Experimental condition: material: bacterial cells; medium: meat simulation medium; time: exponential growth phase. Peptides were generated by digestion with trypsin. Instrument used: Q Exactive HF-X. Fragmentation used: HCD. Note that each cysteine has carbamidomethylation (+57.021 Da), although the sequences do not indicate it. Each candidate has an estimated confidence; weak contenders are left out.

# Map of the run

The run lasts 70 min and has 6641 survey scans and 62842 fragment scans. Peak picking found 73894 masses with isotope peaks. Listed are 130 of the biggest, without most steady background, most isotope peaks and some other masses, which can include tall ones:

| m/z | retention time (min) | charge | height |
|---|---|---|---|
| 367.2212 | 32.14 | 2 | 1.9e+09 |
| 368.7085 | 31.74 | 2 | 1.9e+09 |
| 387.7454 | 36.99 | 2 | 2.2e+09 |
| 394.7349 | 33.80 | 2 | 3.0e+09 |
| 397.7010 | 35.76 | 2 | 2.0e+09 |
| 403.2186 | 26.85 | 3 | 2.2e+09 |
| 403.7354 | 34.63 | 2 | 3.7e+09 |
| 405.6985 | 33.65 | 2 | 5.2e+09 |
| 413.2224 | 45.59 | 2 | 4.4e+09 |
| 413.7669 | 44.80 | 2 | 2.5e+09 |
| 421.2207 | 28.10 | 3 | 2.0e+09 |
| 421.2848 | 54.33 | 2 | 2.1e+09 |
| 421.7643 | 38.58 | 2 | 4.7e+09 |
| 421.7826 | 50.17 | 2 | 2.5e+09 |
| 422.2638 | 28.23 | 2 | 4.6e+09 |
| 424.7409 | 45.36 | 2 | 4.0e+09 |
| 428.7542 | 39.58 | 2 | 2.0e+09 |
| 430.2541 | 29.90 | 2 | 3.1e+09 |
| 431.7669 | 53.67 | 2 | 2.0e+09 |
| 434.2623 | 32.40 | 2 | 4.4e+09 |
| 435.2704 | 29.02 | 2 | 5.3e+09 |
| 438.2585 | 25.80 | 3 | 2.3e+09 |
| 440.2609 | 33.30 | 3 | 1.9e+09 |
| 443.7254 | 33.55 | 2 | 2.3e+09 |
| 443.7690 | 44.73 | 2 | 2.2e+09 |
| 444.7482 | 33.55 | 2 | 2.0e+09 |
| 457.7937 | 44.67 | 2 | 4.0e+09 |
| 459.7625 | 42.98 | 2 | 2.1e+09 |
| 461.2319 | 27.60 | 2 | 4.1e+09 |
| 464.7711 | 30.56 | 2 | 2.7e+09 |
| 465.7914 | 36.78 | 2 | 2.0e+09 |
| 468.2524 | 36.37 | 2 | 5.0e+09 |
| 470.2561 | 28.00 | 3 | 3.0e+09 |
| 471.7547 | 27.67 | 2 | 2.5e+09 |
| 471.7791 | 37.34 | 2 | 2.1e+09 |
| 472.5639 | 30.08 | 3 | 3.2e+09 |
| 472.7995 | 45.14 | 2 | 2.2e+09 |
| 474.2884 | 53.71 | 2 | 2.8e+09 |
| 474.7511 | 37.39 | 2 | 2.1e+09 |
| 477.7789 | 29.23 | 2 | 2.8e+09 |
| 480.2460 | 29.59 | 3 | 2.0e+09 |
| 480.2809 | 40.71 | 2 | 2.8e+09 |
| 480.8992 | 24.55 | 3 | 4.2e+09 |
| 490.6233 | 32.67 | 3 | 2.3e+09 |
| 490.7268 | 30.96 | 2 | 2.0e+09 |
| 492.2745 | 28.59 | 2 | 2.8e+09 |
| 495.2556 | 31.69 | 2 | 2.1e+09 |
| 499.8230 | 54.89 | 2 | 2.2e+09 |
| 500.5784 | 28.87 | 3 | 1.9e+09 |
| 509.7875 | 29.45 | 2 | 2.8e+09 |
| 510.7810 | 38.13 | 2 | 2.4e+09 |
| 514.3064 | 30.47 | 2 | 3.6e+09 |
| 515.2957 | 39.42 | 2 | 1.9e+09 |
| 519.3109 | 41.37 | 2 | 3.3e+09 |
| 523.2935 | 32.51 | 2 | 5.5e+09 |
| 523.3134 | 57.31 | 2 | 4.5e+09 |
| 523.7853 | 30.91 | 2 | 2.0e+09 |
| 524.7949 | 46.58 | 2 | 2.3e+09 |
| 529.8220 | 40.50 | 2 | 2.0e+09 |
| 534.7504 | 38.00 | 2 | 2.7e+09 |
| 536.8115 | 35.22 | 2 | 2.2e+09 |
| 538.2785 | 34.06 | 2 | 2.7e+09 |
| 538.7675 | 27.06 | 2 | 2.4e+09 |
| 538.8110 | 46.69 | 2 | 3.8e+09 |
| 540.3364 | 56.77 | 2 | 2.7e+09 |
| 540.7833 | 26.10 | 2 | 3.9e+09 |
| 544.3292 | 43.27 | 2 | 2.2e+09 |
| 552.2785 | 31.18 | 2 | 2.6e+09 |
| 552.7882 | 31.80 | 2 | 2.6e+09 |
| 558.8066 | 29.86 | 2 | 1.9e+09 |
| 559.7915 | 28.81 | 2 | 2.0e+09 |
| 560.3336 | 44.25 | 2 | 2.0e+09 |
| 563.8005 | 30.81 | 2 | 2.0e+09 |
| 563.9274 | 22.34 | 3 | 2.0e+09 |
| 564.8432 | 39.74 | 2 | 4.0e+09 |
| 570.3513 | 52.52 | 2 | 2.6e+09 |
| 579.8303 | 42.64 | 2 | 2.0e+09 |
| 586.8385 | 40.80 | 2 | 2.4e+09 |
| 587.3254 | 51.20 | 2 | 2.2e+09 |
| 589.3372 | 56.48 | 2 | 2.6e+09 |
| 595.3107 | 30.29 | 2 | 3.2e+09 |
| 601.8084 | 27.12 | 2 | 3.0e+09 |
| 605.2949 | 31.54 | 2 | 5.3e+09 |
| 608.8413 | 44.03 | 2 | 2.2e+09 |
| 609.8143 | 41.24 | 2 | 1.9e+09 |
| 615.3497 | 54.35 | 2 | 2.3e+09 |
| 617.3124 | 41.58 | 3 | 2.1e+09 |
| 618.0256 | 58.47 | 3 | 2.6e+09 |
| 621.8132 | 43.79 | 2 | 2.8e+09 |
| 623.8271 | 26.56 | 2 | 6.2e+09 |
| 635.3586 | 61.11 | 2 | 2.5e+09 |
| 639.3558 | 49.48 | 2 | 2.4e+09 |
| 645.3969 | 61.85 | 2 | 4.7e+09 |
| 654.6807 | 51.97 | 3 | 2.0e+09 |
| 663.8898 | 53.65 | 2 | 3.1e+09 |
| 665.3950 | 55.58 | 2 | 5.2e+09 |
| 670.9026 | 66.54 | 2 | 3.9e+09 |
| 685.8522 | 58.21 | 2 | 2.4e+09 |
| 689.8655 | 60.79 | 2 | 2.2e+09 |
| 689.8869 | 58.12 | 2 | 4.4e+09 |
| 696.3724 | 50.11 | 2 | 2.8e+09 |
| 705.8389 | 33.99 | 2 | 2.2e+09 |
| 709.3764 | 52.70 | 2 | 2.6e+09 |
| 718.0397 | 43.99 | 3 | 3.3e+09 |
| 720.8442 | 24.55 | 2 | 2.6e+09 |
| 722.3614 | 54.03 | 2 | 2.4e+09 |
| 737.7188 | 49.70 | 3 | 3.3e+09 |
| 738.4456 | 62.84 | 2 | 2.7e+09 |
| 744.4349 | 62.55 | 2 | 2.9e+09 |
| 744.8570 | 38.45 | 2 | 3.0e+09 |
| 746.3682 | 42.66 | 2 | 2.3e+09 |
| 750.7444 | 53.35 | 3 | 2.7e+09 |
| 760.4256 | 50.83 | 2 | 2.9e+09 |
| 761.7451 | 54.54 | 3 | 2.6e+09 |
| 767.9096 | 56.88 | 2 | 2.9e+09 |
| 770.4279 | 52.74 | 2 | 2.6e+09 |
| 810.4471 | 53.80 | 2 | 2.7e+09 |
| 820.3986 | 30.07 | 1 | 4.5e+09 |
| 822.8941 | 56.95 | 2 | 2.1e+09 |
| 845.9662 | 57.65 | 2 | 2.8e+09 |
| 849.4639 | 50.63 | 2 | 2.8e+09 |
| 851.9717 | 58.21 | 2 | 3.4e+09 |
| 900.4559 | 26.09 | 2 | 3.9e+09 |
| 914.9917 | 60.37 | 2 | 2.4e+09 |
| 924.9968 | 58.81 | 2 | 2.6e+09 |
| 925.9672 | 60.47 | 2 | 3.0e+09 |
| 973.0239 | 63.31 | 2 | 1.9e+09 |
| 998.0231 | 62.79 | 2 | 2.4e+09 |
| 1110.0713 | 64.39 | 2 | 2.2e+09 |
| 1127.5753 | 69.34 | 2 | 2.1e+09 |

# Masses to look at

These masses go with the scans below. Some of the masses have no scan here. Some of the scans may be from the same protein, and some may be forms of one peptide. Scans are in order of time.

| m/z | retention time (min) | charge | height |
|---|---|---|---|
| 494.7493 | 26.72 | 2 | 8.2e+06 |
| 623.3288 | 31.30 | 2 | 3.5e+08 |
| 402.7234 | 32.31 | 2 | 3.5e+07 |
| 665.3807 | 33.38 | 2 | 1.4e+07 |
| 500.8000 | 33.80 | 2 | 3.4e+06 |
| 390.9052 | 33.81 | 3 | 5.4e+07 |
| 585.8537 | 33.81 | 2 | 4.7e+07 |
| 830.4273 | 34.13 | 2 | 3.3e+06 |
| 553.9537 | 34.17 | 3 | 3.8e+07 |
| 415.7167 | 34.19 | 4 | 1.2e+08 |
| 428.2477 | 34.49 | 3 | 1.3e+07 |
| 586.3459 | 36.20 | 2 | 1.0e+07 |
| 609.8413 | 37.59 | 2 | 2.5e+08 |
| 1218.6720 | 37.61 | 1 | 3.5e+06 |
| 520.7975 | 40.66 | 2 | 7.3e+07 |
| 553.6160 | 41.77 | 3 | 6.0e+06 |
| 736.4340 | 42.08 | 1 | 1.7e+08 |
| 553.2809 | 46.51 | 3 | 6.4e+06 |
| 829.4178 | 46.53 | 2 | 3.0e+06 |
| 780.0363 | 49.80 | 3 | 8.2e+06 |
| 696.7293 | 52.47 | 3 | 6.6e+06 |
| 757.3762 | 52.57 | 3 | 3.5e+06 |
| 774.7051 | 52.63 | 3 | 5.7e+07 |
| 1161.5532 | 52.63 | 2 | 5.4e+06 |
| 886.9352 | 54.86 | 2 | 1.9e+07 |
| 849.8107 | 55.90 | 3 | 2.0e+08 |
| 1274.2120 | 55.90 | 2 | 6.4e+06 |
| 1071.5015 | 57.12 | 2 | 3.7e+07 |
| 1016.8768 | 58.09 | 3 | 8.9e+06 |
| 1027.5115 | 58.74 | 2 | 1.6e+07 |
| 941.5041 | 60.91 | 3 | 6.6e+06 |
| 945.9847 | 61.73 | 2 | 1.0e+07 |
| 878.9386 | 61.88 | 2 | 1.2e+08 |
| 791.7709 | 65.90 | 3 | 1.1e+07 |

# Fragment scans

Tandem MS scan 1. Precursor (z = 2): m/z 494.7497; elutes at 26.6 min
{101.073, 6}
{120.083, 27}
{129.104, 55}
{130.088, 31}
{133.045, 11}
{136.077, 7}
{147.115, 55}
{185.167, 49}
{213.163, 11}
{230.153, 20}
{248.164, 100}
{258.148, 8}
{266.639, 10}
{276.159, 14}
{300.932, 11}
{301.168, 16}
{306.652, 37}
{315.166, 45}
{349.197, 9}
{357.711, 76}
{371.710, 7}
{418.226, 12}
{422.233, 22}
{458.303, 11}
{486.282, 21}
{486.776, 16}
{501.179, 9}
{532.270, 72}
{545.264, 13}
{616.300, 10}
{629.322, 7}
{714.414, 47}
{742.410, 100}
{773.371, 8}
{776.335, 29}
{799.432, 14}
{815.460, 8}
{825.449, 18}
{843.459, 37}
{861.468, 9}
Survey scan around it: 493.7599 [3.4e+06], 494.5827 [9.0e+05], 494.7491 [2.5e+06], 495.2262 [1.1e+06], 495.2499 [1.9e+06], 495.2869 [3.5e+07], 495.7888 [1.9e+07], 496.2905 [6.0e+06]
Best hit: LVCAGPN(deam)EK
Chance of being right: 95%
From: Glutathione reductase (gorA, A0AAW9JQB9)
Peak labels: 147.115 = y_1 +K, 276.159 = y_2 +E, 545.264 = y_5 +GPN(deam), 616.300 = y_6 +A, 776.335 = y_7 +C, 213.163 = b_2 +LV, 129.104 = y_1-H2O, 130.088 = y_1-NH3, 258.148 = y_2-H2O, 185.167 = a_2, 133.045 = immonium C(cam)

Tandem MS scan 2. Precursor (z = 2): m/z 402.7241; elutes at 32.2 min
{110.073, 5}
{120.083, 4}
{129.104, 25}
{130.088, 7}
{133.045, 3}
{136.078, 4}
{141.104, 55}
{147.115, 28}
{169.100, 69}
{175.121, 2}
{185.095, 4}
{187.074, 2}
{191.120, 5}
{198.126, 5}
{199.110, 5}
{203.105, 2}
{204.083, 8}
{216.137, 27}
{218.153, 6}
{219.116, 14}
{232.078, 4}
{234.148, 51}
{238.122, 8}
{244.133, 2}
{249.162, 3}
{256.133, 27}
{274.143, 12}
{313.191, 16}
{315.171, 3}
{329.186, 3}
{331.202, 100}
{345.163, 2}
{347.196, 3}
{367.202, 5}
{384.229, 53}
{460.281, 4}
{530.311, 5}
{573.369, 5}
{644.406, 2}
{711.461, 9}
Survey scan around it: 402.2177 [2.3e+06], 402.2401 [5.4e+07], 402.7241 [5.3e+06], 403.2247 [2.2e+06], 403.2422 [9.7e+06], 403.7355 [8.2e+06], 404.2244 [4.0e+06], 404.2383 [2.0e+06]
Best hit: CALIEAK
Chance of being right: 90%
From: Glutathione reductase (gorA, A0AAW9JQB9)
Peak labels: 147.115 = y_1 +K, 218.153 = y_2 +A, 347.196 = y_3 +E, 460.281 = y_4 +I, 573.369 = y_5 +L, 644.406 = y_6 +A, 232.078 = b_2 +CA, 345.163 = b_3 +L, 129.104 = y_1-H2O, 130.088 = y_1-NH3, 329.186 = y_3-H2O, 133.045 = a_1, 204.083 = a_2

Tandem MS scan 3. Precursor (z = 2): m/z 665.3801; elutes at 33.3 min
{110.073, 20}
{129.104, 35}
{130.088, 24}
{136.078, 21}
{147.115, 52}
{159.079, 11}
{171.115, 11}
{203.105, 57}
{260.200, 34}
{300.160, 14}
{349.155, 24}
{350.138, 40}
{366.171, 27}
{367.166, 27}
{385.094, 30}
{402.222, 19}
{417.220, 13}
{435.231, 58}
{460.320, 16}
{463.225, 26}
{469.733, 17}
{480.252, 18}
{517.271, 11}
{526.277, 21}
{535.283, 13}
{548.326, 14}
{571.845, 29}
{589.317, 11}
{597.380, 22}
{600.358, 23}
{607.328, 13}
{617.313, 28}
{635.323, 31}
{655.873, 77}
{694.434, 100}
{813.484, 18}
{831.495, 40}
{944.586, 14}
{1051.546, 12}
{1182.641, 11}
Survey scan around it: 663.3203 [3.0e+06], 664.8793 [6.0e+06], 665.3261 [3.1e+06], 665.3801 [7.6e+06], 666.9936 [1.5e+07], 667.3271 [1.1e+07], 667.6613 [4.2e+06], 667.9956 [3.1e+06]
Best hit: EGPTLHPHSLIK selected as M+1
Chance of being right: 99%
From: Glutathione reductase (gorA, A0AAW9JQB9)
Peak labels: 147.115 = y_1 +K, 260.200 = y_2 +I, 460.320 = y_4 +SL, 597.380 = y_5 +H, 694.434 = y_6 +P, 831.495 = y_7 +H, 944.586 = y_8 +L, 571.845 = y_10²⁺ +PT, 600.358 = y_11²⁺ +G, 635.323 = b_6, 535.283 = b_10²⁺, 1182.641 = b_11 +I, 129.104 = y_1-H2O, 130.088 = y_1-NH3, 813.484 = y_7-H2O, 367.166 = b_4-H2O, 480.252 = b_5-H2O, 617.313 = b_6-H2O, 469.733 = b_9-H2O²⁺, 1051.546 = b_10-H2O, 526.277 = b_10-H2O²⁺, 159.079 = a_2, 607.328 = a_6, 655.873 = p-H2O²⁺, 548.326 = int PHSLI, 110.073 = immonium H

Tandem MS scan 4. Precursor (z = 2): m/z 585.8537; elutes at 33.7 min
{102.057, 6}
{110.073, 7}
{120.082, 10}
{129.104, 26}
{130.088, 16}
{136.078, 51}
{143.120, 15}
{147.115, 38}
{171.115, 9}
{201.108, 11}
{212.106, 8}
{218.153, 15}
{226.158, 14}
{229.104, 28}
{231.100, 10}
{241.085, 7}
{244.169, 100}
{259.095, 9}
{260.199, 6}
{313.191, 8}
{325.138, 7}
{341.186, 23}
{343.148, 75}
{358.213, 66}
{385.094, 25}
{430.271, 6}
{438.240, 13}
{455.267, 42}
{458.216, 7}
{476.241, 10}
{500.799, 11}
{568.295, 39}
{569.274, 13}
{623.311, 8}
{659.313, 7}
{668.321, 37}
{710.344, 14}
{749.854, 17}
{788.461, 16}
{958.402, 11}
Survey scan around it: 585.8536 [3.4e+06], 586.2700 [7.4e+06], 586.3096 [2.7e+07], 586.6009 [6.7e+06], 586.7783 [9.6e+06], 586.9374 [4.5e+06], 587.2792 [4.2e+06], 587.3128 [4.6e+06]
Best hit: GLANNKVDVIK
Chance of being right: 90%
From: Glutathione reductase (gorA, A0AAW9JQB9)
Peak labels: 147.115 = y_1 +K, 260.199 = y_2 +I, 500.799 = y_9²⁺, 171.115 = b_2 +GL, 130.088 = y_1-NH3, 143.120 = a_2

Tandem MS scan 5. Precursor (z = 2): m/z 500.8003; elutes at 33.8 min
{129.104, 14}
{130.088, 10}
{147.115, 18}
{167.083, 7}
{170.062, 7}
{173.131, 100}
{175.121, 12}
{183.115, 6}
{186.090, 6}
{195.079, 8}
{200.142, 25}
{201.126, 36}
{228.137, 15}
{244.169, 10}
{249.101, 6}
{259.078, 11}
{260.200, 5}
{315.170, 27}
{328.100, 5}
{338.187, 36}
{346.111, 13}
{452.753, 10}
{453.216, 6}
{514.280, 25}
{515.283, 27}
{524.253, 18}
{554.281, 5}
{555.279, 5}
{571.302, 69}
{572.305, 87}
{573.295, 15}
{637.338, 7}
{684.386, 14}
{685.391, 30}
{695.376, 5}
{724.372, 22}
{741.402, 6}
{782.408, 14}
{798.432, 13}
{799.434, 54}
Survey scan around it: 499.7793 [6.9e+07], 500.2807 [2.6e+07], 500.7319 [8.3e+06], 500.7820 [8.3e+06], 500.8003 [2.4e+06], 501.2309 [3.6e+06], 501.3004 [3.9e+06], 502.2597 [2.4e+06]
Best hit: ANNKVDVIK
Chance of being right: 25%
From: Glutathione reductase (gorA, A0AAW9JQB9), if the peptide is right
Peak labels: 147.115 = y_1 +K, 260.200 = y_2 +I, 186.090 = b_2 +AN, 741.402 = b_7, 129.104 = y_1-H2O, 130.088 = y_1-NH3, 724.372 = b_7-NH3

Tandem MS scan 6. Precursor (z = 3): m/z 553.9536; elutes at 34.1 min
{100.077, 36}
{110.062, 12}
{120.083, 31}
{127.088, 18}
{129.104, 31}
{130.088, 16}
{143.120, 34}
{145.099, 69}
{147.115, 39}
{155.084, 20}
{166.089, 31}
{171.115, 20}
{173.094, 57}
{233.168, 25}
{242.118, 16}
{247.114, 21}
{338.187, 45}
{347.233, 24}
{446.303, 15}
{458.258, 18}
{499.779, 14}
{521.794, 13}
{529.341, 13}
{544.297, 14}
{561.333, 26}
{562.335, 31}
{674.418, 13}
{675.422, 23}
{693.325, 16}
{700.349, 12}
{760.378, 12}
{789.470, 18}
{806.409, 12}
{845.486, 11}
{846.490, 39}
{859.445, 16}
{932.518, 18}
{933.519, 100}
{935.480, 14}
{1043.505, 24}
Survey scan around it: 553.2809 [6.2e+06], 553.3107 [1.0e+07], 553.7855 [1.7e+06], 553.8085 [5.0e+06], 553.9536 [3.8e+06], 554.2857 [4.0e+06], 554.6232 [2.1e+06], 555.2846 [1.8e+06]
Best hit: LFNNKPNEHLDYR
Chance of being right: 90%
From: Glutathione reductase (gorA, A0AAW9JQB9)
Peak labels: 338.187 = y_2 +YR, 1043.505 = y_8, 700.349 = y_11²⁺ +NNK, 233.168 = a_2, 120.083 = immonium F

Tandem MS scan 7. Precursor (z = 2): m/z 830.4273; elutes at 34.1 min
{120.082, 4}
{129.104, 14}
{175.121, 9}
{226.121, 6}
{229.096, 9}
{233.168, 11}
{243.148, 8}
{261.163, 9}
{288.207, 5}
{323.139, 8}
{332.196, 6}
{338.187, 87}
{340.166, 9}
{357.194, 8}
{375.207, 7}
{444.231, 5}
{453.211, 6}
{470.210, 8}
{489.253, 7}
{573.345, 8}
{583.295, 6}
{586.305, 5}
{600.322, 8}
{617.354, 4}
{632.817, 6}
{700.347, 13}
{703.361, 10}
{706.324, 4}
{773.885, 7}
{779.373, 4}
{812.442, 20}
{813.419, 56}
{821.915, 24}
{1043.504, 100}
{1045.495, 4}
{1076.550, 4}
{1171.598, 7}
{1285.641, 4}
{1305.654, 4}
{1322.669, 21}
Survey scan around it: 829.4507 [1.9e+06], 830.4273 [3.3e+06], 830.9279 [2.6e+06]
The same neutral mass as scan 6, at another charge and at about the same time. The peaks in common include that scan's y_2, y_8 and y_11²⁺.
Best hit: LFNNKPNEHLDYR
Chance of being right: 99%
From: Glutathione reductase (gorA, A0AAW9JQB9)
Peak labels: 175.121 = y_1 +R, 338.187 = y_2 +Y, 453.211 = y_3 +D, 703.361 = y_5 +HL, 1043.504 = y_8 +PNE, 1171.598 = y_9 +K, 586.305 = y_9²⁺, 1285.641 = y_10 +N, 700.347 = y_11²⁺ +N, 773.885 = y_12²⁺ +F, 261.163 = b_2 +LF, 375.207 = b_3 +N, 489.253 = b_4 +N, 617.354 = b_5 +K, 1322.669 = b_11, 243.148 = b_2-H2O, 357.194 = b_3-H2O, 600.322 = b_5-NH3, 1076.550 = b_9-H2O, 1305.654 = b_11-NH3, 233.168 = a_2, 821.915 = p-NH3²⁺, 229.096 = int NN, 706.324 = int PNEHLD, 120.082 = immonium F

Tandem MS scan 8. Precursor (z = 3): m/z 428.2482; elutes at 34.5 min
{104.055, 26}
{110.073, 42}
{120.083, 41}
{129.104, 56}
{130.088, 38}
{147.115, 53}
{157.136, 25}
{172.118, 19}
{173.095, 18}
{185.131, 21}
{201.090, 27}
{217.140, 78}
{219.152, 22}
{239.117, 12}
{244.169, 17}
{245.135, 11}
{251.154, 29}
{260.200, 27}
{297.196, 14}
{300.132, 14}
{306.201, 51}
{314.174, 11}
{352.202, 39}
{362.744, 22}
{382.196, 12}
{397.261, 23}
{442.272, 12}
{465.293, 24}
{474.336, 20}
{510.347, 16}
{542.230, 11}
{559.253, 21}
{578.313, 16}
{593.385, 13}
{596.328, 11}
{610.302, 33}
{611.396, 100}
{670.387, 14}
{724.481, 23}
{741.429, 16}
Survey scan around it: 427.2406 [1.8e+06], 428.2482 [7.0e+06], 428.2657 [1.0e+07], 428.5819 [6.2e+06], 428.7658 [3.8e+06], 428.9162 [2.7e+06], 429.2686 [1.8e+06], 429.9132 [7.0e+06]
Best hit: NKDNSLTLHLK
Chance of being right: 99%
From: Glutathione reductase (gorA, A0AAW9JQB9)
Peak labels: 147.115 = y_1 +K, 260.200 = y_2 +L, 397.261 = y_3 +H, 510.347 = y_4 +L, 611.396 = y_5 +T, 306.201 = y_5²⁺, 724.481 = y_6 +L, 362.744 = y_6²⁺, 559.253 = b_5, 129.104 = y_1-H2O, 130.088 = y_1-NH3, 593.385 = y_5-H2O, 297.196 = y_5-H2O²⁺, 542.230 = b_5-NH3, 251.154 = int LH, 352.202 = int TLH, 110.073 = immonium H
Looks chimeric with: LAEVPTPK/2 at m/z 427.76, with 185.131 = b_2, 244.169 = y_2, 314.174 = b_3, 442.272 = y_4, 670.387 = y_6, 741.429 = y_7

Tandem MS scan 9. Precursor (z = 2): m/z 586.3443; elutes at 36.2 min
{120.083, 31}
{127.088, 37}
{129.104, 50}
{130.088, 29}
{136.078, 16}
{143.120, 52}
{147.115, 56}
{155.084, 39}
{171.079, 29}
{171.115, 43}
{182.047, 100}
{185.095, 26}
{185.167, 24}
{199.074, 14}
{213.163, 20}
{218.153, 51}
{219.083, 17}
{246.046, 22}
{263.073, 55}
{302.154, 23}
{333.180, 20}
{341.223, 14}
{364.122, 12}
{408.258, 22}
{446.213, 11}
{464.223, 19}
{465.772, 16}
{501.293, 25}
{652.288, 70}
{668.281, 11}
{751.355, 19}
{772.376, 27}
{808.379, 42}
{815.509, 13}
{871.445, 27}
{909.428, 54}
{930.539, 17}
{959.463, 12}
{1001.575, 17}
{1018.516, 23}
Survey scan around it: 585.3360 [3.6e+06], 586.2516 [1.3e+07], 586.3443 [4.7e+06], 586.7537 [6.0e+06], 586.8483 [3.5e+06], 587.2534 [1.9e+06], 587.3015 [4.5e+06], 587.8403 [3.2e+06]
Compared with scan 4, this peptide measures about 0.98 Da heavier. Shared peaks include scan 4's b_2 and y_1. Shifted by that mass, divided by the ion's charge: that scan's y_9²⁺ to 501.293.
Best hit: GLAN(deam)NKVDVIK
Chance of being right: 70%
From: Glutathione reductase (gorA, A0AAW9JQB9), if the peptide is right
Peak labels: 147.115 = y_1 +K, 815.509 = y_7, 408.258 = y_7²⁺, 930.539 = y_8 +N(deam), 465.772 = y_8²⁺, 1001.575 = y_9 +A, 501.293 = y_9²⁺, 171.115 = b_2 +GL, 129.104 = y_1-H2O, 130.088 = y_1-NH3, 143.120 = a_2

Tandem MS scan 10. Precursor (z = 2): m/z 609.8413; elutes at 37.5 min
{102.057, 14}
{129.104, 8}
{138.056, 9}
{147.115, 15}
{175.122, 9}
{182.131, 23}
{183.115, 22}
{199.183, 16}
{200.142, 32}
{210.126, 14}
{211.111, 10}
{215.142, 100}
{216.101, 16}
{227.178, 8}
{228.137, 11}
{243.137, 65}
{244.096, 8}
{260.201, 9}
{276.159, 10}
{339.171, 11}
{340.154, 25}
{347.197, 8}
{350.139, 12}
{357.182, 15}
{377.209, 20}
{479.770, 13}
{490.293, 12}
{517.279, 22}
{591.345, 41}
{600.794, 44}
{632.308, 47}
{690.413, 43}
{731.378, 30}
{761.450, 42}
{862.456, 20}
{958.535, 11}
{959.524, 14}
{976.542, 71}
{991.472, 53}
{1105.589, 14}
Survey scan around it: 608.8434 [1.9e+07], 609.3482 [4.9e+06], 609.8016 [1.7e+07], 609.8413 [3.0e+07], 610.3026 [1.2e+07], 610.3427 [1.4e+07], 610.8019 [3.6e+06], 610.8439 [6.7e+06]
Best hit: LENTAVTLTEK
Chance of being right: 99%
From: Glutathione reductase (gorA, A0AAW9JQB9)
Peak labels: 147.115 = y_1 +K, 276.159 = y_2 +E, 377.209 = y_3 +T, 490.293 = y_4 +L, 591.345 = y_5 +T, 690.413 = y_6 +V, 761.450 = y_7 +A, 976.542 = y_9 +NT, 1105.589 = y_10 +E, 243.137 = b_2 +LE, 357.182 = b_3 +N, 129.104 = y_1-H2O, 958.535 = y_9-H2O, 959.524 = y_9-NH3, 479.770 = y_9-H2O²⁺, 339.171 = b_3-H2O, 340.154 = b_3-NH3, 215.142 = a_2, 216.101 = int NT, 244.096 = int EN, 102.057 = immonium E

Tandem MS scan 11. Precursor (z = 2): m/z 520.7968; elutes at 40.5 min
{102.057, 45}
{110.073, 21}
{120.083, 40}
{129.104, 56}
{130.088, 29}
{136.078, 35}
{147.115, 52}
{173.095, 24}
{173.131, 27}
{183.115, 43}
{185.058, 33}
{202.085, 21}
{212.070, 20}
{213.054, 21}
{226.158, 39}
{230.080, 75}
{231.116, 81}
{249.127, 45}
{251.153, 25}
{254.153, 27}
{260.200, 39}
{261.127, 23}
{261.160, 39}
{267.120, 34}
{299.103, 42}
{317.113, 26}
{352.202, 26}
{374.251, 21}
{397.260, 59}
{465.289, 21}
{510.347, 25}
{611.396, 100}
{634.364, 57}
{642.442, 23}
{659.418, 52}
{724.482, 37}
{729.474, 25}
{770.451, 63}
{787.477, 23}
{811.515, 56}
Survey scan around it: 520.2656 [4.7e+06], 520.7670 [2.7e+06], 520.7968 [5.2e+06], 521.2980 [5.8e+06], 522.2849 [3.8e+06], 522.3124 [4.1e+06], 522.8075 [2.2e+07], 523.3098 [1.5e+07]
Relative to scan 8, this peptide measures about 242.14 Da lighter. Recurring here: that scan's y_1, y_2, y_3, y_4, y_5 and y_6. Moved by the same mass: scan 8's b_5 to 317.113 (b_3 here).
Best hit: DNSLTLHLK
Chance of being right: 99%
From: Glutathione reductase (gorA, A0AAW9JQB9)
Peak labels: 147.115 = y_1 +K, 260.200 = y_2 +L, 397.260 = y_3 +H, 510.347 = y_4 +L, 611.396 = y_5 +T, 724.482 = y_6 +L, 811.515 = y_7 +S, 230.080 = b_2 +DN, 317.113 = b_3 +S, 129.104 = y_1-H2O, 130.088 = y_1-NH3, 212.070 = b_2-H2O, 213.054 = b_2-NH3, 299.103 = b_3-H2O, 202.085 = a_2, 251.153 = int LH, 352.202 = int TLH, 465.289 = int LTLH, 110.073 = immonium H

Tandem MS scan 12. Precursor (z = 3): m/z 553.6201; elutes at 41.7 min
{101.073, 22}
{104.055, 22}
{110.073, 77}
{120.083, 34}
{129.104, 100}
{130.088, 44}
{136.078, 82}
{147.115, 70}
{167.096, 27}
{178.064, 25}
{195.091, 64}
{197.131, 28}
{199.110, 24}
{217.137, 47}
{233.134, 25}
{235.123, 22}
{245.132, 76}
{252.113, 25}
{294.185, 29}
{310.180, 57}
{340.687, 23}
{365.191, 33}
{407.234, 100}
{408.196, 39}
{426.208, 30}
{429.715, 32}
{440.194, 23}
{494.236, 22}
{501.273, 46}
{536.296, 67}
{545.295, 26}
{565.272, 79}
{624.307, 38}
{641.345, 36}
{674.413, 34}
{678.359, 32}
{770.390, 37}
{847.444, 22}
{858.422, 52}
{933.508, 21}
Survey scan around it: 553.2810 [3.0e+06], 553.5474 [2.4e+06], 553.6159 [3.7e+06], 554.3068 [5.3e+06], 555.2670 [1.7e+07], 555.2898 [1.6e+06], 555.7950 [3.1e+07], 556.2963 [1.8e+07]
Best hit: KVMWYGSQIAEAM(ox)K selected as M+1
Chance of being right: 90%
From: Glutathione reductase (gorA, A0AAW9JQB9)
Peak labels: 147.115 = y_1 +K, 365.191 = y_3 +AM(ox), 494.236 = y_4 +E, 565.272 = y_5 +A, 678.359 = y_6 +I, 545.295 = b_4, 129.104 = y_1-H2O, 130.088 = y_1-NH3, 501.273 = y_5-CH4SO, 101.073 = immonium Q, 104.055 = immonium M, 136.078 = immonium Y

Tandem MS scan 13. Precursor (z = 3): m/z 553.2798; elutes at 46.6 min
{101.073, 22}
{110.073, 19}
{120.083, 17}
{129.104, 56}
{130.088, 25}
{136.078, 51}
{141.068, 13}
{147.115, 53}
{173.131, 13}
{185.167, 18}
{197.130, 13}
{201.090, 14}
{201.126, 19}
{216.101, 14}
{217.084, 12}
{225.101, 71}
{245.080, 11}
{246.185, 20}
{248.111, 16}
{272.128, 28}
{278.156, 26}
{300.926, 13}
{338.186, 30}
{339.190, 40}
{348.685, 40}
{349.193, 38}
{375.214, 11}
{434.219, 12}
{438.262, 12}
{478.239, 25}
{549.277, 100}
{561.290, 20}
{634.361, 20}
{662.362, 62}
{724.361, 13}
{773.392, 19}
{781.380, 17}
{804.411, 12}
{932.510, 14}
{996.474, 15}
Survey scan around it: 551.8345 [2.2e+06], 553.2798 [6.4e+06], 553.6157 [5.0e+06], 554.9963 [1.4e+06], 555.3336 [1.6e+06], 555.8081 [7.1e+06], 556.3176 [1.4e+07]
Best hit: KVM(ox)WYGSQIAEAMK
Chance of being right: 99%
From: Glutathione reductase (gorA, A0AAW9JQB9)
Peak labels: 147.115 = y_1 +K, 278.156 = y_2 +M, 349.193 = y_3 +A, 478.239 = y_4 +E, 549.277 = y_5 +A, 662.362 = y_6 +I, 375.214 = b_3 +KVM(ox), 561.290 = b_4 +W, 724.361 = b_5 +Y, 781.380 = b_6 +G, 996.474 = b_8 +SQ, 129.104 = y_1-H2O, 130.088 = y_1-NH3, 773.392 = y_7-NH3, 804.411 = b_7-CH4SO, 201.090 = int AE, 216.101 = int SQ, 272.128 = int AEA, 101.073 = immonium Q, 136.078 = immonium Y

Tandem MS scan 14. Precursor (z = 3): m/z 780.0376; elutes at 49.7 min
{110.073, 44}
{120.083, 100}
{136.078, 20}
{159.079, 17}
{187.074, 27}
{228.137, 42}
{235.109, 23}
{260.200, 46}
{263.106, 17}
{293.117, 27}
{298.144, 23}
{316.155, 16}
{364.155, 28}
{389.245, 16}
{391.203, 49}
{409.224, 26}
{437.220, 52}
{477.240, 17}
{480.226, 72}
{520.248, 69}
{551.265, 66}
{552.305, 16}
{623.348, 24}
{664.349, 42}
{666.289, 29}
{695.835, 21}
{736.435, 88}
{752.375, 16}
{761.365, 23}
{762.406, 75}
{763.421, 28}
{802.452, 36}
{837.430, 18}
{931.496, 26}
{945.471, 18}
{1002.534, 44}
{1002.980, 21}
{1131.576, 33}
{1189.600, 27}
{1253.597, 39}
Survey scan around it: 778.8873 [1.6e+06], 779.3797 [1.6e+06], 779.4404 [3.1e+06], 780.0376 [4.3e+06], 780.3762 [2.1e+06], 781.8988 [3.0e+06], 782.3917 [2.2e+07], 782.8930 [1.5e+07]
Best hit: ADFDDTVAIHPTGAEEFVTM(ox)R
Chance of being right: 90%
From: Glutathione reductase (gorA, A0AAW9JQB9)
Peak labels: 1253.597 = y_11, 695.835 = y_12²⁺ +H, 752.375 = y_13²⁺ +I, 837.430 = y_15²⁺ +VA, 945.471 = y_17²⁺ +DT, 1002.980 = y_18²⁺ +D, 187.074 = b_2 +AD, 1189.600 = y_11-CH4SO, 159.079 = a_2, 298.144 = int DTV-H2O, 316.155 = int DTV, 477.240 = int EFVT, 110.073 = immonium H, 120.083 = immonium F

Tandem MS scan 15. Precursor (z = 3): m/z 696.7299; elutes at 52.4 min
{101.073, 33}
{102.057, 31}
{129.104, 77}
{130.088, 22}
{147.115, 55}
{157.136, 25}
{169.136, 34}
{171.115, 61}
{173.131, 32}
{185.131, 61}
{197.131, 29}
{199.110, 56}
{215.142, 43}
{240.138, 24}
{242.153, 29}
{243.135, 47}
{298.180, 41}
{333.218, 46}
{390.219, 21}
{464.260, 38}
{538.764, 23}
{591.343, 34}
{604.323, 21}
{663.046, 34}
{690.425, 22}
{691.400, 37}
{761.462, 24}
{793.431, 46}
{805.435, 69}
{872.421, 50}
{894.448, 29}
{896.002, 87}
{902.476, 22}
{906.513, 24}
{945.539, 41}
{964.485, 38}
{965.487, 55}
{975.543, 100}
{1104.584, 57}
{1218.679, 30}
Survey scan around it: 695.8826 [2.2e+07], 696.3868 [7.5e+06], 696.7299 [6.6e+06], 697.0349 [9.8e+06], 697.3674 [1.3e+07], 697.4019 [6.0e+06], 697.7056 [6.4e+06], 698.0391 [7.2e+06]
Best hit: TPVTETLKLENTAVTLTEK
Chance of being right: 90%
From: Glutathione reductase (gorA, A0AAW9JQB9)
Peak labels: 147.115 = y_1 +K, 591.343 = y_5, 1218.679 = y_11, 896.002 = y_16²⁺, 945.539 = y_17²⁺ +V, 663.046 = y_18³⁺ +P, 199.110 = b_2 +TP, 298.180 = b_3 +V, 129.104 = y_1-H2O, 130.088 = y_1-NH3, 171.115 = a_2, 102.057 = immonium E
Looks chimeric with: EKGLNDSQLEGLNNLMSVK/3 at m/z 697.03, with 333.218 = y_3, 464.260 = y_4, 805.435 = y_7, 872.421 = b_8, 975.543 = y_9, 1104.584 = y_10

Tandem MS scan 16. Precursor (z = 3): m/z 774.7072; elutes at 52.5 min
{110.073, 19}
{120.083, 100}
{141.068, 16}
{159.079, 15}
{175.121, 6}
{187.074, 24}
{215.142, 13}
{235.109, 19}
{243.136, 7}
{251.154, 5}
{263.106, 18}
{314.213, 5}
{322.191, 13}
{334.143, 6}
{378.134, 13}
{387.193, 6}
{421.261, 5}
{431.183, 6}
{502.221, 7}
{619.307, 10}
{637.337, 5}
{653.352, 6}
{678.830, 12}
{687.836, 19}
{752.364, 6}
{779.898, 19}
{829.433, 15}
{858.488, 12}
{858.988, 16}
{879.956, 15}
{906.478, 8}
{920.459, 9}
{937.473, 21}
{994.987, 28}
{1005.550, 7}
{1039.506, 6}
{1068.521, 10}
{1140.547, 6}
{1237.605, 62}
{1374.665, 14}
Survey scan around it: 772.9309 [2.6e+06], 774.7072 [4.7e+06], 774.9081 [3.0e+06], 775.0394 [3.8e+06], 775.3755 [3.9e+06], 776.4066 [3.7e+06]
Relative to scan 14, this peptide measures about 15.99 Da lighter. The peaks in common include scan 14's b_2. Moved by the same mass, divided by the ion's charge: scan 14's y_11 to 1237.605, y_12²⁺ to 687.836, y_15²⁺ to 829.433, y_17²⁺ to 937.473, y_18²⁺ to 994.987.
Best hit: ADFDDTVAIHPTGAEEFVTMR
Chance of being right: 99%
From: Glutathione reductase (gorA, A0AAW9JQB9)
Peak labels: 175.121 = y_1 +R, 653.352 = y_5, 1039.506 = y_9, 1140.547 = y_10 +T, 1237.605 = y_11 +P, 619.307 = y_11²⁺, 1374.665 = y_12 +H, 687.836 = y_12²⁺, 779.898 = y_14²⁺ +AI, 829.433 = y_15²⁺ +V, 879.956 = y_16²⁺ +T, 937.473 = y_17²⁺ +D, 994.987 = y_18²⁺ +D, 1068.521 = y_19²⁺ +F, 187.074 = b_2 +AD, 334.143 = b_3 +F, 678.830 = y_12-H2O²⁺, 159.079 = a_2, 235.109 = int DF-CO, 251.154 = int IH, 263.106 = int DF, 322.191 = int AIH, 378.134 = int DFD, 387.193 = int DTVA, 421.261 = int VAIH, 431.183 = int DDTV, 110.073 = immonium H, 120.083 = immonium F

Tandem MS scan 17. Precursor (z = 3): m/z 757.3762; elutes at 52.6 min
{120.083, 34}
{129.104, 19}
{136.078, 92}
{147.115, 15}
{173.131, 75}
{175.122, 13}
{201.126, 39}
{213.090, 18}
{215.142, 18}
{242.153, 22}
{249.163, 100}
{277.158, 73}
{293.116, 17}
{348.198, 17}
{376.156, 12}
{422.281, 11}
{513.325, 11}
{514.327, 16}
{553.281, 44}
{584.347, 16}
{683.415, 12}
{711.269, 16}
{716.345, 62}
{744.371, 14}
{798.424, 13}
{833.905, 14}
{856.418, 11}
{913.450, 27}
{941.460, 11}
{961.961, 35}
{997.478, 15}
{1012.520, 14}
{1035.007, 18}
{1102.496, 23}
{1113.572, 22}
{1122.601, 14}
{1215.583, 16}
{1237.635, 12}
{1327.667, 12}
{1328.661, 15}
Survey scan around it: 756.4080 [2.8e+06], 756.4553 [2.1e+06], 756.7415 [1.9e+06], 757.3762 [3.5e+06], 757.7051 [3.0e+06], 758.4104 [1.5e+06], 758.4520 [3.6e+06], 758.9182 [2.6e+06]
Best hit: LYAPDYGYDVTVDNFDFKK
Chance of being right: 90%
From: Glutathione reductase (gorA, A0AAW9JQB9)
Peak labels: 147.115 = y_1 +K, 422.281 = y_3 +FK, 798.424 = y_6 +NFD, 913.450 = y_7 +D, 1012.520 = y_8 +V, 1113.572 = y_9 +T, 1327.667 = y_11 +DV, 961.961 = y_16²⁺, 997.478 = y_17²⁺ +A, 277.158 = b_2 +LY, 348.198 = b_3 +A, 129.104 = y_1-H2O, 249.163 = a_2, 173.131 = int VT-CO, 201.126 = int VT, 213.090 = int PD, 376.156 = int PDY, 711.269 = int PDYGYD, 120.083 = immonium F, 136.078 = immonium Y, 1328.661 = y_11 isotope

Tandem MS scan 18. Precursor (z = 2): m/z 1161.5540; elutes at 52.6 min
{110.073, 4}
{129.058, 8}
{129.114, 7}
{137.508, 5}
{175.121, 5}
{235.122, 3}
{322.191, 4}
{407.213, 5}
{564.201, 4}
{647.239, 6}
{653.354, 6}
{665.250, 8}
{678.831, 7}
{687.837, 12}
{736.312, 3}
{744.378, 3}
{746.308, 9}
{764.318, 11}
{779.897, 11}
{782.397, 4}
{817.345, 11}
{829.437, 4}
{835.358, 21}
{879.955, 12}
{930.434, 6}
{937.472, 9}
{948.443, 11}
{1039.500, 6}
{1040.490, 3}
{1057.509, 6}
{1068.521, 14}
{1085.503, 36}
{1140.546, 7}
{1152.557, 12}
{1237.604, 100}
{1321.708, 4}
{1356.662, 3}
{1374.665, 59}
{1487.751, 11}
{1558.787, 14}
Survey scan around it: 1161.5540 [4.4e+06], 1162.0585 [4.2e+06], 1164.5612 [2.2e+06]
Same neutral mass as scan 16, in a different charge state and at about the same time. The peaks in common include scan 16's y_11, y_12, y_12²⁺, y_14²⁺, y_15²⁺, y_16²⁺, y_17²⁺ and y_19²⁺.
Best hit: ADFDDTVAIHPTGAEEFVTMR
Chance of being right: 99%
From: Glutathione reductase (gorA, A0AAW9JQB9)
Peak labels: 175.121 = y_1 +R, 407.213 = y_3 +TM, 653.354 = y_5 +FV, 782.397 = y_6 +E, 1039.500 = y_9 +GAE, 1140.546 = y_10 +T, 1237.604 = y_11 +P, 1374.665 = y_12 +H, 687.837 = y_12²⁺, 1487.751 = y_13 +I, 744.378 = y_13²⁺, 1558.787 = y_14 +A, 779.897 = y_14²⁺, 829.437 = y_15²⁺ +V, 879.955 = y_16²⁺ +T, 937.472 = y_17²⁺ +D, 1068.521 = y_19²⁺ +FD, 564.201 = b_5, 665.250 = b_6 +T, 764.318 = b_7 +V, 835.358 = b_8 +A, 948.443 = b_9 +I, 1085.503 = b_10 +H, 1356.662 = y_12-H2O, 678.831 = y_12-H2O²⁺, 647.239 = b_6-H2O, 746.308 = b_7-H2O, 817.345 = b_8-H2O, 930.434 = b_9-H2O, 1057.509 = a_10, 1152.557 = p-H2O²⁺, 235.122 = int HP, 322.191 = int AIH, 110.073 = immonium H, 129.114 = immonium R

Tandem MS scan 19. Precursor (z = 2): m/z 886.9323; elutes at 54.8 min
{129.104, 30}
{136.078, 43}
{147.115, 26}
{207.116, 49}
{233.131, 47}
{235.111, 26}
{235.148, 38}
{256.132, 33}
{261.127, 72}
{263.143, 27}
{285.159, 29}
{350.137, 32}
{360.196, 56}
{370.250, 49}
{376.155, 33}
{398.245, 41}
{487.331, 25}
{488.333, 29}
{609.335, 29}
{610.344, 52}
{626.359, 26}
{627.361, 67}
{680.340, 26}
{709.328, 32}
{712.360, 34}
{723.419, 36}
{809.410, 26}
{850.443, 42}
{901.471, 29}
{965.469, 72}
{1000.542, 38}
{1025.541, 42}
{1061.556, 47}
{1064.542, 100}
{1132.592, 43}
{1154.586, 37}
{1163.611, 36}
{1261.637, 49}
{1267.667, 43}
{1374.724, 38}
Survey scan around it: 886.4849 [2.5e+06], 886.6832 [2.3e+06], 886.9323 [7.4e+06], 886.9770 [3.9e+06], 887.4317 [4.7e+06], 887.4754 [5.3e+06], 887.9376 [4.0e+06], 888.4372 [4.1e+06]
Best hit: SFDPYVVDGLVESM(ox)AK
Chance of being right: 90%
From: Glutathione reductase (gorA, A0AAW9JQB9)
Peak labels: 147.115 = y_1 +K, 680.340 = y_6, 850.443 = y_8 +GL, 965.469 = y_9 +D, 1064.542 = y_10 +V, 1163.611 = y_11 +V, 712.360 = y_13²⁺ +PY, 235.111 = b_2 +SF, 350.137 = b_3 +D, 709.328 = b_6 +PYV, 129.104 = y_1-H2O, 901.471 = y_9-CH4SO, 1000.542 = y_10-CH4SO, 207.116 = a_2, 360.196 = int PYV, 376.155 = int DPY, 136.078 = immonium Y

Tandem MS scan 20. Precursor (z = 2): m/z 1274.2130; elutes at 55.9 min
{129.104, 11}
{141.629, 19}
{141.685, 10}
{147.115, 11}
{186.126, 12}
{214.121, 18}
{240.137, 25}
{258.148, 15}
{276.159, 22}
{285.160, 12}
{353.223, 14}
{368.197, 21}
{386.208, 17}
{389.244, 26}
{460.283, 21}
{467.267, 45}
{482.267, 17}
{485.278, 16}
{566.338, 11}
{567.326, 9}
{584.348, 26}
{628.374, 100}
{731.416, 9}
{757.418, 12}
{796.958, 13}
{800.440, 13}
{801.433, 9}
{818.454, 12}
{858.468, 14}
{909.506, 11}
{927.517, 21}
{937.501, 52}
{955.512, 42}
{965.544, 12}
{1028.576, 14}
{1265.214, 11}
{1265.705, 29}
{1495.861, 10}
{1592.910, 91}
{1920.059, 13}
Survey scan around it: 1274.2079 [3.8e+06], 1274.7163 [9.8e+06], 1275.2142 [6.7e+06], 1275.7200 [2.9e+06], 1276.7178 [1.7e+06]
Best hit: NVATVVFSHPPIGTVGLTEPAAIEK
Chance of being right: 99%
From: Glutathione reductase (gorA, A0AAW9JQB9)
Peak labels: 147.115 = y_1 +K, 276.159 = y_2 +E, 389.244 = y_3 +I, 460.283 = y_4 +A, 628.374 = y_6 +PA, 757.418 = y_7 +E, 858.468 = y_8 +T, 1028.576 = y_10 +GL, 1495.861 = y_15, 1592.910 = y_16 +P, 796.958 = y_16²⁺, 214.121 = b_2 +NV, 285.160 = b_3 +A, 386.208 = b_4 +T, 485.278 = b_5 +V, 584.348 = b_6 +V, 731.416 = b_7 +F, 818.454 = b_8 +S, 955.512 = b_9 +H, 1920.059 = b_19, 129.104 = y_1-H2O, 258.148 = y_2-H2O, 368.197 = b_4-H2O, 467.267 = b_5-H2O, 566.338 = b_6-H2O, 567.326 = b_6-NH3, 800.440 = b_8-H2O, 937.501 = b_9-H2O, 186.126 = a_2, 927.517 = a_9, 1265.214 = p-H2O²⁺, 1265.705 = p-NH3²⁺, 240.137 = int PAA, 353.223 = int PAAI, 482.267 = int PAAIE

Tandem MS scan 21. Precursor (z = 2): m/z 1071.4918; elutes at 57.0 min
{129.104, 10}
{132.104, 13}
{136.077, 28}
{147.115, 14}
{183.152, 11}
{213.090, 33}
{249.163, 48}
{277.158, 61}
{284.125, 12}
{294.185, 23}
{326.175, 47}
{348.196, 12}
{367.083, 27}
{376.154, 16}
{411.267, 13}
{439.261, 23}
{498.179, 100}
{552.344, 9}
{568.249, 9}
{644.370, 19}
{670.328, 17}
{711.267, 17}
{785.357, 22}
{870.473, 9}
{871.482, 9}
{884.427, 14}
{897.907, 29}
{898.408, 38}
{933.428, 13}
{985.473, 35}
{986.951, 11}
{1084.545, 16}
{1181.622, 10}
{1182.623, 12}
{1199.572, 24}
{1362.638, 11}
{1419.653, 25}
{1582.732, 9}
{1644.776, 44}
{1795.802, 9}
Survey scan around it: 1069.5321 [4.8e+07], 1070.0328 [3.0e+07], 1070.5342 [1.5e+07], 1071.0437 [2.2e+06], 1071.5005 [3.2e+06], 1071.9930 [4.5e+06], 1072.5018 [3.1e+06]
Relative to scan 17, this peptide measures about 128.14 Da lighter. Shared peaks include scan 17's b_2, b_3 and y_1. Moved by the same mass, divided by the ion's charge: that scan's y_16²⁺ to 897.907 (y_15²⁺ here), y_17²⁺ to 933.428 (y_16²⁺ here).
Best hit: LYAPDYGYDVTVDNFDFK
Chance of being right: 90%
From: Glutathione reductase (gorA, A0AAW9JQB9)
Peak labels: 147.115 = y_1 +K, 294.185 = y_2 +F, 670.328 = y_5 +NFD, 785.357 = y_6 +D, 884.427 = y_7 +V, 985.473 = y_8 +T, 1084.545 = y_9 +V, 1199.572 = y_10 +D, 1362.638 = y_11 +Y, 1419.653 = y_12 +G, 1582.732 = y_13 +Y, 897.907 = y_15²⁺ +PD, 933.428 = y_16²⁺ +A, 277.158 = b_2 +LY, 348.196 = b_3 +A, 129.104 = y_1-H2O, 249.163 = a_2, 213.090 = int PD, 376.154 = int PDY, 711.267 = int PDYGYD, 136.077 = immonium Y, 898.408 = y_15²⁺ isotope

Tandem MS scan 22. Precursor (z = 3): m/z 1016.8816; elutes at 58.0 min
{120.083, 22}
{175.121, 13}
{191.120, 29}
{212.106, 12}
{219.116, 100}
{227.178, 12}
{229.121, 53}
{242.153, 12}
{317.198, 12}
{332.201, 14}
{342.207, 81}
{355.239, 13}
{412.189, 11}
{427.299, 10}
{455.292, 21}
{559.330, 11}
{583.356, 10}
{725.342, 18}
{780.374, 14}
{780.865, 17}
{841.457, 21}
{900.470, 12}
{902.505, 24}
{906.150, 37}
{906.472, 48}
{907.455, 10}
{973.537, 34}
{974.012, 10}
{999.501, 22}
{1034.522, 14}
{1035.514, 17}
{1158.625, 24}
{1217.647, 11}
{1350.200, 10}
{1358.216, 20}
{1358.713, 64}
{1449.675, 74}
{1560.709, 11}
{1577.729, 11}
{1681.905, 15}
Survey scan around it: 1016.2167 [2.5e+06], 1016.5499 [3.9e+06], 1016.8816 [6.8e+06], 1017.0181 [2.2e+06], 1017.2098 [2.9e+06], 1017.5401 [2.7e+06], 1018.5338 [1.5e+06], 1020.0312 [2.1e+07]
Best hit: no confident match

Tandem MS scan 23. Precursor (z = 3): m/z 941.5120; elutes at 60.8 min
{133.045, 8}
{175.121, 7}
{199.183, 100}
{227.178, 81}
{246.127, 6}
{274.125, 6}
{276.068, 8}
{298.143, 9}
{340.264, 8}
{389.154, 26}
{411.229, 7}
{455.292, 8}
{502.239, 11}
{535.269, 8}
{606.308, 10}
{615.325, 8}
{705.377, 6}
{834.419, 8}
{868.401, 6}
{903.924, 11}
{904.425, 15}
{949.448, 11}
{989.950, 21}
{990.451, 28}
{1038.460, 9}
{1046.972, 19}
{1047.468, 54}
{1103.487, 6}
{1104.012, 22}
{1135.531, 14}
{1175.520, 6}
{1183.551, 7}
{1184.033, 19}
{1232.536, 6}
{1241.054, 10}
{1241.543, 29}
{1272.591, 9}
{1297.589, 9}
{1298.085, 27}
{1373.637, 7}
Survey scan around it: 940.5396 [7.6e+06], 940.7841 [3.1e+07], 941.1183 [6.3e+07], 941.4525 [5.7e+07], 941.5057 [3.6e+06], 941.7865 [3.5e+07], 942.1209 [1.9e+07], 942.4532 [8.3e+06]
Best hit: not identified

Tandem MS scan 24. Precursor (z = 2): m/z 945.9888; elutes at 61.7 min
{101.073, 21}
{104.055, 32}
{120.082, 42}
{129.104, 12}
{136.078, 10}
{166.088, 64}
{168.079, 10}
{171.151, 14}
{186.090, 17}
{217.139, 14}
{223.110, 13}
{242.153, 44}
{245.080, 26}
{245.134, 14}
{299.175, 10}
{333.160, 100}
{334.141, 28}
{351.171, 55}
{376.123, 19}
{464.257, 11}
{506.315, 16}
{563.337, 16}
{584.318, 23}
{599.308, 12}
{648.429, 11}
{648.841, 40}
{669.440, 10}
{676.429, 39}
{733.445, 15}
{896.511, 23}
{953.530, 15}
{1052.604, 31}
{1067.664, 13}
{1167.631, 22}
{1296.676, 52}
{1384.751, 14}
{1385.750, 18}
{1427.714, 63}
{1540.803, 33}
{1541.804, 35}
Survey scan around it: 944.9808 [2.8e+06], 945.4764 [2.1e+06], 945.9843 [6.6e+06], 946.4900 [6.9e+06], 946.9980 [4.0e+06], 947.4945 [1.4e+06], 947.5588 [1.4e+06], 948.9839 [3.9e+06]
Best hit: VVGLHGIGYGVDEMIQGF
Chance of being right: 99%
From: a variant or close relative of Glutathione reductase (gorA, A0AAW9JQB9)
Peak labels: 166.088 = y_1 +F, 223.110 = y_2 +G, 351.171 = y_3 +Q, 464.257 = y_4 +I, 506.315 = b_5, 563.337 = b_6 +G, 676.429 = b_7 +I, 733.445 = b_8 +G, 896.511 = b_9 +Y, 953.530 = b_10 +G, 1052.604 = b_11 +V, 1167.631 = b_12 +D, 584.318 = b_12²⁺, 1296.676 = b_13 +E, 648.841 = b_13²⁺, 1427.714 = b_14 +M, 1540.803 = b_15 +I, 333.160 = y_3-H2O, 334.141 = y_3-NH3, 171.151 = a_2, 648.429 = a_7, 186.090 = int QG, 217.139 = int MI-CO, 242.153 = int IQ, 245.080 = int DE, 245.134 = int MI, 299.175 = int IQG, 376.123 = int DEM, 101.073 = immonium Q, 104.055 = immonium M, 120.082 = immonium F, 136.078 = immonium Y, 1541.804 = b_15 isotope

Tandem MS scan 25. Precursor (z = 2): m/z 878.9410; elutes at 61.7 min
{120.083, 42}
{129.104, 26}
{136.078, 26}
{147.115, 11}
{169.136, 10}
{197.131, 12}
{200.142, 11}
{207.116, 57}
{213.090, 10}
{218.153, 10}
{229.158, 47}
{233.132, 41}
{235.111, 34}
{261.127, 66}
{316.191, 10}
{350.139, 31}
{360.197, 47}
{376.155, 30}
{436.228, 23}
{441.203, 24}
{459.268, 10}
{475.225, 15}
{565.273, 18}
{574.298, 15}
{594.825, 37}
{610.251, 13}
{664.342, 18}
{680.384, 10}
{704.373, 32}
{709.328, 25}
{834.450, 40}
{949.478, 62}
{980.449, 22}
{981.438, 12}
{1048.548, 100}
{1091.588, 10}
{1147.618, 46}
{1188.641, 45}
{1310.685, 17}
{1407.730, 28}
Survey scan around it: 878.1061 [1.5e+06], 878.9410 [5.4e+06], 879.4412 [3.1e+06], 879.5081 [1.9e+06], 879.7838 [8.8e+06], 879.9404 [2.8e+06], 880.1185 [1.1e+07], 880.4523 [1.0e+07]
Compared with scan 19, this peptide measures about 15.98 Da lighter. Shared peaks include scan 19's b_2, b_3, b_6 and y_1. Shifted by that mass: that scan's y_6 to 664.342, y_8 to 834.450, y_9 to 949.478, y_10 to 1048.548, y_11 to 1147.618.
Best hit: SFDPYVVDGLVESMAK
Chance of being right: 99%
From: Glutathione reductase (gorA, A0AAW9JQB9)
Peak labels: 147.115 = y_1 +K, 218.153 = y_2 +A, 436.228 = y_4 +SM, 565.273 = y_5 +E, 664.342 = y_6 +V, 834.450 = y_8 +GL, 949.478 = y_9 +D, 1048.548 = y_10 +V, 1147.618 = y_11 +V, 1310.685 = y_12 +Y, 1407.730 = y_13 +P, 704.373 = y_13²⁺, 235.111 = b_2 +SF, 350.139 = b_3 +D, 709.328 = b_6 +PYV, 980.449 = b_9 +VDG, 129.104 = y_1-H2O, 200.142 = y_2-H2O, 207.116 = a_2, 213.090 = int DP, 233.132 = int PY-CO, 261.127 = int PY, 360.197 = int PYV, 376.155 = int DPY, 459.268 = int PYVV, 475.225 = int DPYV, 574.298 = int PYVVD, 120.083 = immonium F, 136.078 = immonium Y

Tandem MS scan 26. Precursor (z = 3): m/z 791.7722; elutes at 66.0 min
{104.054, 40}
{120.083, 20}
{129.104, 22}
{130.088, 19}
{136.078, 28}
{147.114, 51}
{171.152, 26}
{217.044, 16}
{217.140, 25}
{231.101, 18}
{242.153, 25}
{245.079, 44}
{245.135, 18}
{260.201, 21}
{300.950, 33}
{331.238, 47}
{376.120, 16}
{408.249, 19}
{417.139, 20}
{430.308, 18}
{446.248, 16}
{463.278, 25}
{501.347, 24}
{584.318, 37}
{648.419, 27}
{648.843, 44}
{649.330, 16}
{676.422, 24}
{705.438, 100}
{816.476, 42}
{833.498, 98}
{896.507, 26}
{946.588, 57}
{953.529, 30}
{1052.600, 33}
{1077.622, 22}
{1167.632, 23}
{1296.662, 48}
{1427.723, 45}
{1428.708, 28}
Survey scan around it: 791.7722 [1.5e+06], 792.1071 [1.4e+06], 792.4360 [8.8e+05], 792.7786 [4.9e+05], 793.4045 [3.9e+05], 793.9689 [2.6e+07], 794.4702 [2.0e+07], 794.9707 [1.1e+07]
Relative to scan 24, the neutral mass is about 482.33 Da heavier. Shared peaks include that scan's b_9, b_10, b_11, b_12, b_12²⁺, b_13, b_13²⁺ and b_14. Shifted by that mass: that scan's y_1 to 648.419 (y_6 here), y_2 to 705.438 (y_7 here), y_3 to 833.498 (y_8 here), y_4 to 946.588 (y_9 here).
Best hit: VVGLHGIGYGVDEMIQGFAVAIK
Chance of being right: 99%
From: a variant or close relative of Glutathione reductase (gorA, A0AAW9JQB9)
Peak labels: 147.114 = y_1 +K, 260.201 = y_2 +I, 331.238 = y_3 +A, 430.308 = y_4 +V, 501.347 = y_5 +A, 648.419 = y_6 +F, 705.438 = y_7 +G, 833.498 = y_8 +Q, 946.588 = y_9 +I, 1077.622 = y_10 +M, 676.422 = b_7, 896.507 = b_9 +GY, 953.529 = b_10 +G, 1052.600 = b_11 +V, 1167.632 = b_12 +D, 584.318 = b_12²⁺, 1296.662 = b_13 +E, 648.843 = b_13²⁺, 1427.723 = b_14 +M, 129.104 = y_1-H2O, 130.088 = y_1-NH3, 816.476 = y_8-NH3, 171.152 = a_2, 217.140 = int MI-CO, 242.153 = int IQ, 245.079 = int DE, 245.135 = int MI, 376.120 = int DEM, 446.248 = int IQGF, 104.054 = immonium M, 120.083 = immonium F, 136.078 = immonium Y

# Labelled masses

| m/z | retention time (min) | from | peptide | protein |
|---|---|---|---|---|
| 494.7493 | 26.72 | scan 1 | LVCAGPN(deam)EK | gorA |
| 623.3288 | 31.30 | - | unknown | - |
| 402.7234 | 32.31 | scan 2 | CALIEAK | gorA |
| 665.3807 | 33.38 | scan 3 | EGPTLHPHSLIK selected as M+1 | gorA |
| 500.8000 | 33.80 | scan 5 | ANNKVDVIK (only a guess) | gorA, if the peptide is right |
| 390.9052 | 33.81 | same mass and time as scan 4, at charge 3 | GLANNKVDVIK | gorA |
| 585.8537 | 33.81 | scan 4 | GLANNKVDVIK | gorA |
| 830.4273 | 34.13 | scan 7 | LFNNKPNEHLDYR | gorA |
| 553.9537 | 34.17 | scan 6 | LFNNKPNEHLDYR | gorA |
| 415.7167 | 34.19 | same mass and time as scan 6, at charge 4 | LFNNKPNEHLDYR | gorA |
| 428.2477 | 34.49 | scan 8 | NKDNSLTLHLK | gorA |
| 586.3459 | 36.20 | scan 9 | GLAN(deam)NKVDVIK (uncertain) | gorA, if the peptide is right |
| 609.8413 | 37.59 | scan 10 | LENTAVTLTEK | gorA |
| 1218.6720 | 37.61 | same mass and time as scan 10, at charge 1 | LENTAVTLTEK | gorA |
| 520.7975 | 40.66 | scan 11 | DNSLTLHLK | gorA |
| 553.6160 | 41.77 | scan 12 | KVMWYGSQIAEAM(ox)K selected as M+1 | gorA |
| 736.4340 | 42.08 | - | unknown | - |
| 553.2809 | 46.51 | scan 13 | KVM(ox)WYGSQIAEAMK | gorA |
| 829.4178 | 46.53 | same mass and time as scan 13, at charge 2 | KVM(ox)WYGSQIAEAMK | gorA |
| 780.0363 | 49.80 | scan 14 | ADFDDTVAIHPTGAEEFVTM(ox)R | gorA |
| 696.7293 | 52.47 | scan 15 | TPVTETLKLENTAVTLTEK | gorA |
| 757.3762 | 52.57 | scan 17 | LYAPDYGYDVTVDNFDFKK | gorA |
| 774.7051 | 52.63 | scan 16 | ADFDDTVAIHPTGAEEFVTMR | gorA |
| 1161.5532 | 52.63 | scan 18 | ADFDDTVAIHPTGAEEFVTMR | gorA |
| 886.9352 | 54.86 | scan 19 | SFDPYVVDGLVESM(ox)AK | gorA |
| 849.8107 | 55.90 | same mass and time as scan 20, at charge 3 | NVATVVFSHPPIGTVGLTEPAAIEK | gorA |
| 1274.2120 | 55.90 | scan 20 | NVATVVFSHPPIGTVGLTEPAAIEK | gorA |
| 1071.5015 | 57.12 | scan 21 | LYAPDYGYDVTVDNFDFK | gorA |
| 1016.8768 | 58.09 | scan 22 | unknown | - |
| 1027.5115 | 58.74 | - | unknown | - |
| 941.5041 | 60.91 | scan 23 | unknown | - |
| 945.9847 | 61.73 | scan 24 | VVGLHGIGYGVDEMIQGF | a variant or close relative of gorA |
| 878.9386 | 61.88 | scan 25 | SFDPYVVDGLVESMAK | gorA |
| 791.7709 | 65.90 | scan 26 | VVGLHGIGYGVDEMIQGFAVAIK | a variant or close relative of gorA |

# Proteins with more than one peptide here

- Scans 1, 2, 3, 4, 6, 7, 8, 10, 11, 12, 13, 14, 15, 16, 17, 18, 19, 20, 21, 24, 25 and 26: 17 peptides of Glutathione reductase (gorA, A0AAW9JQB9) or of its close relatives. Scans 5 and 9 may belong here too.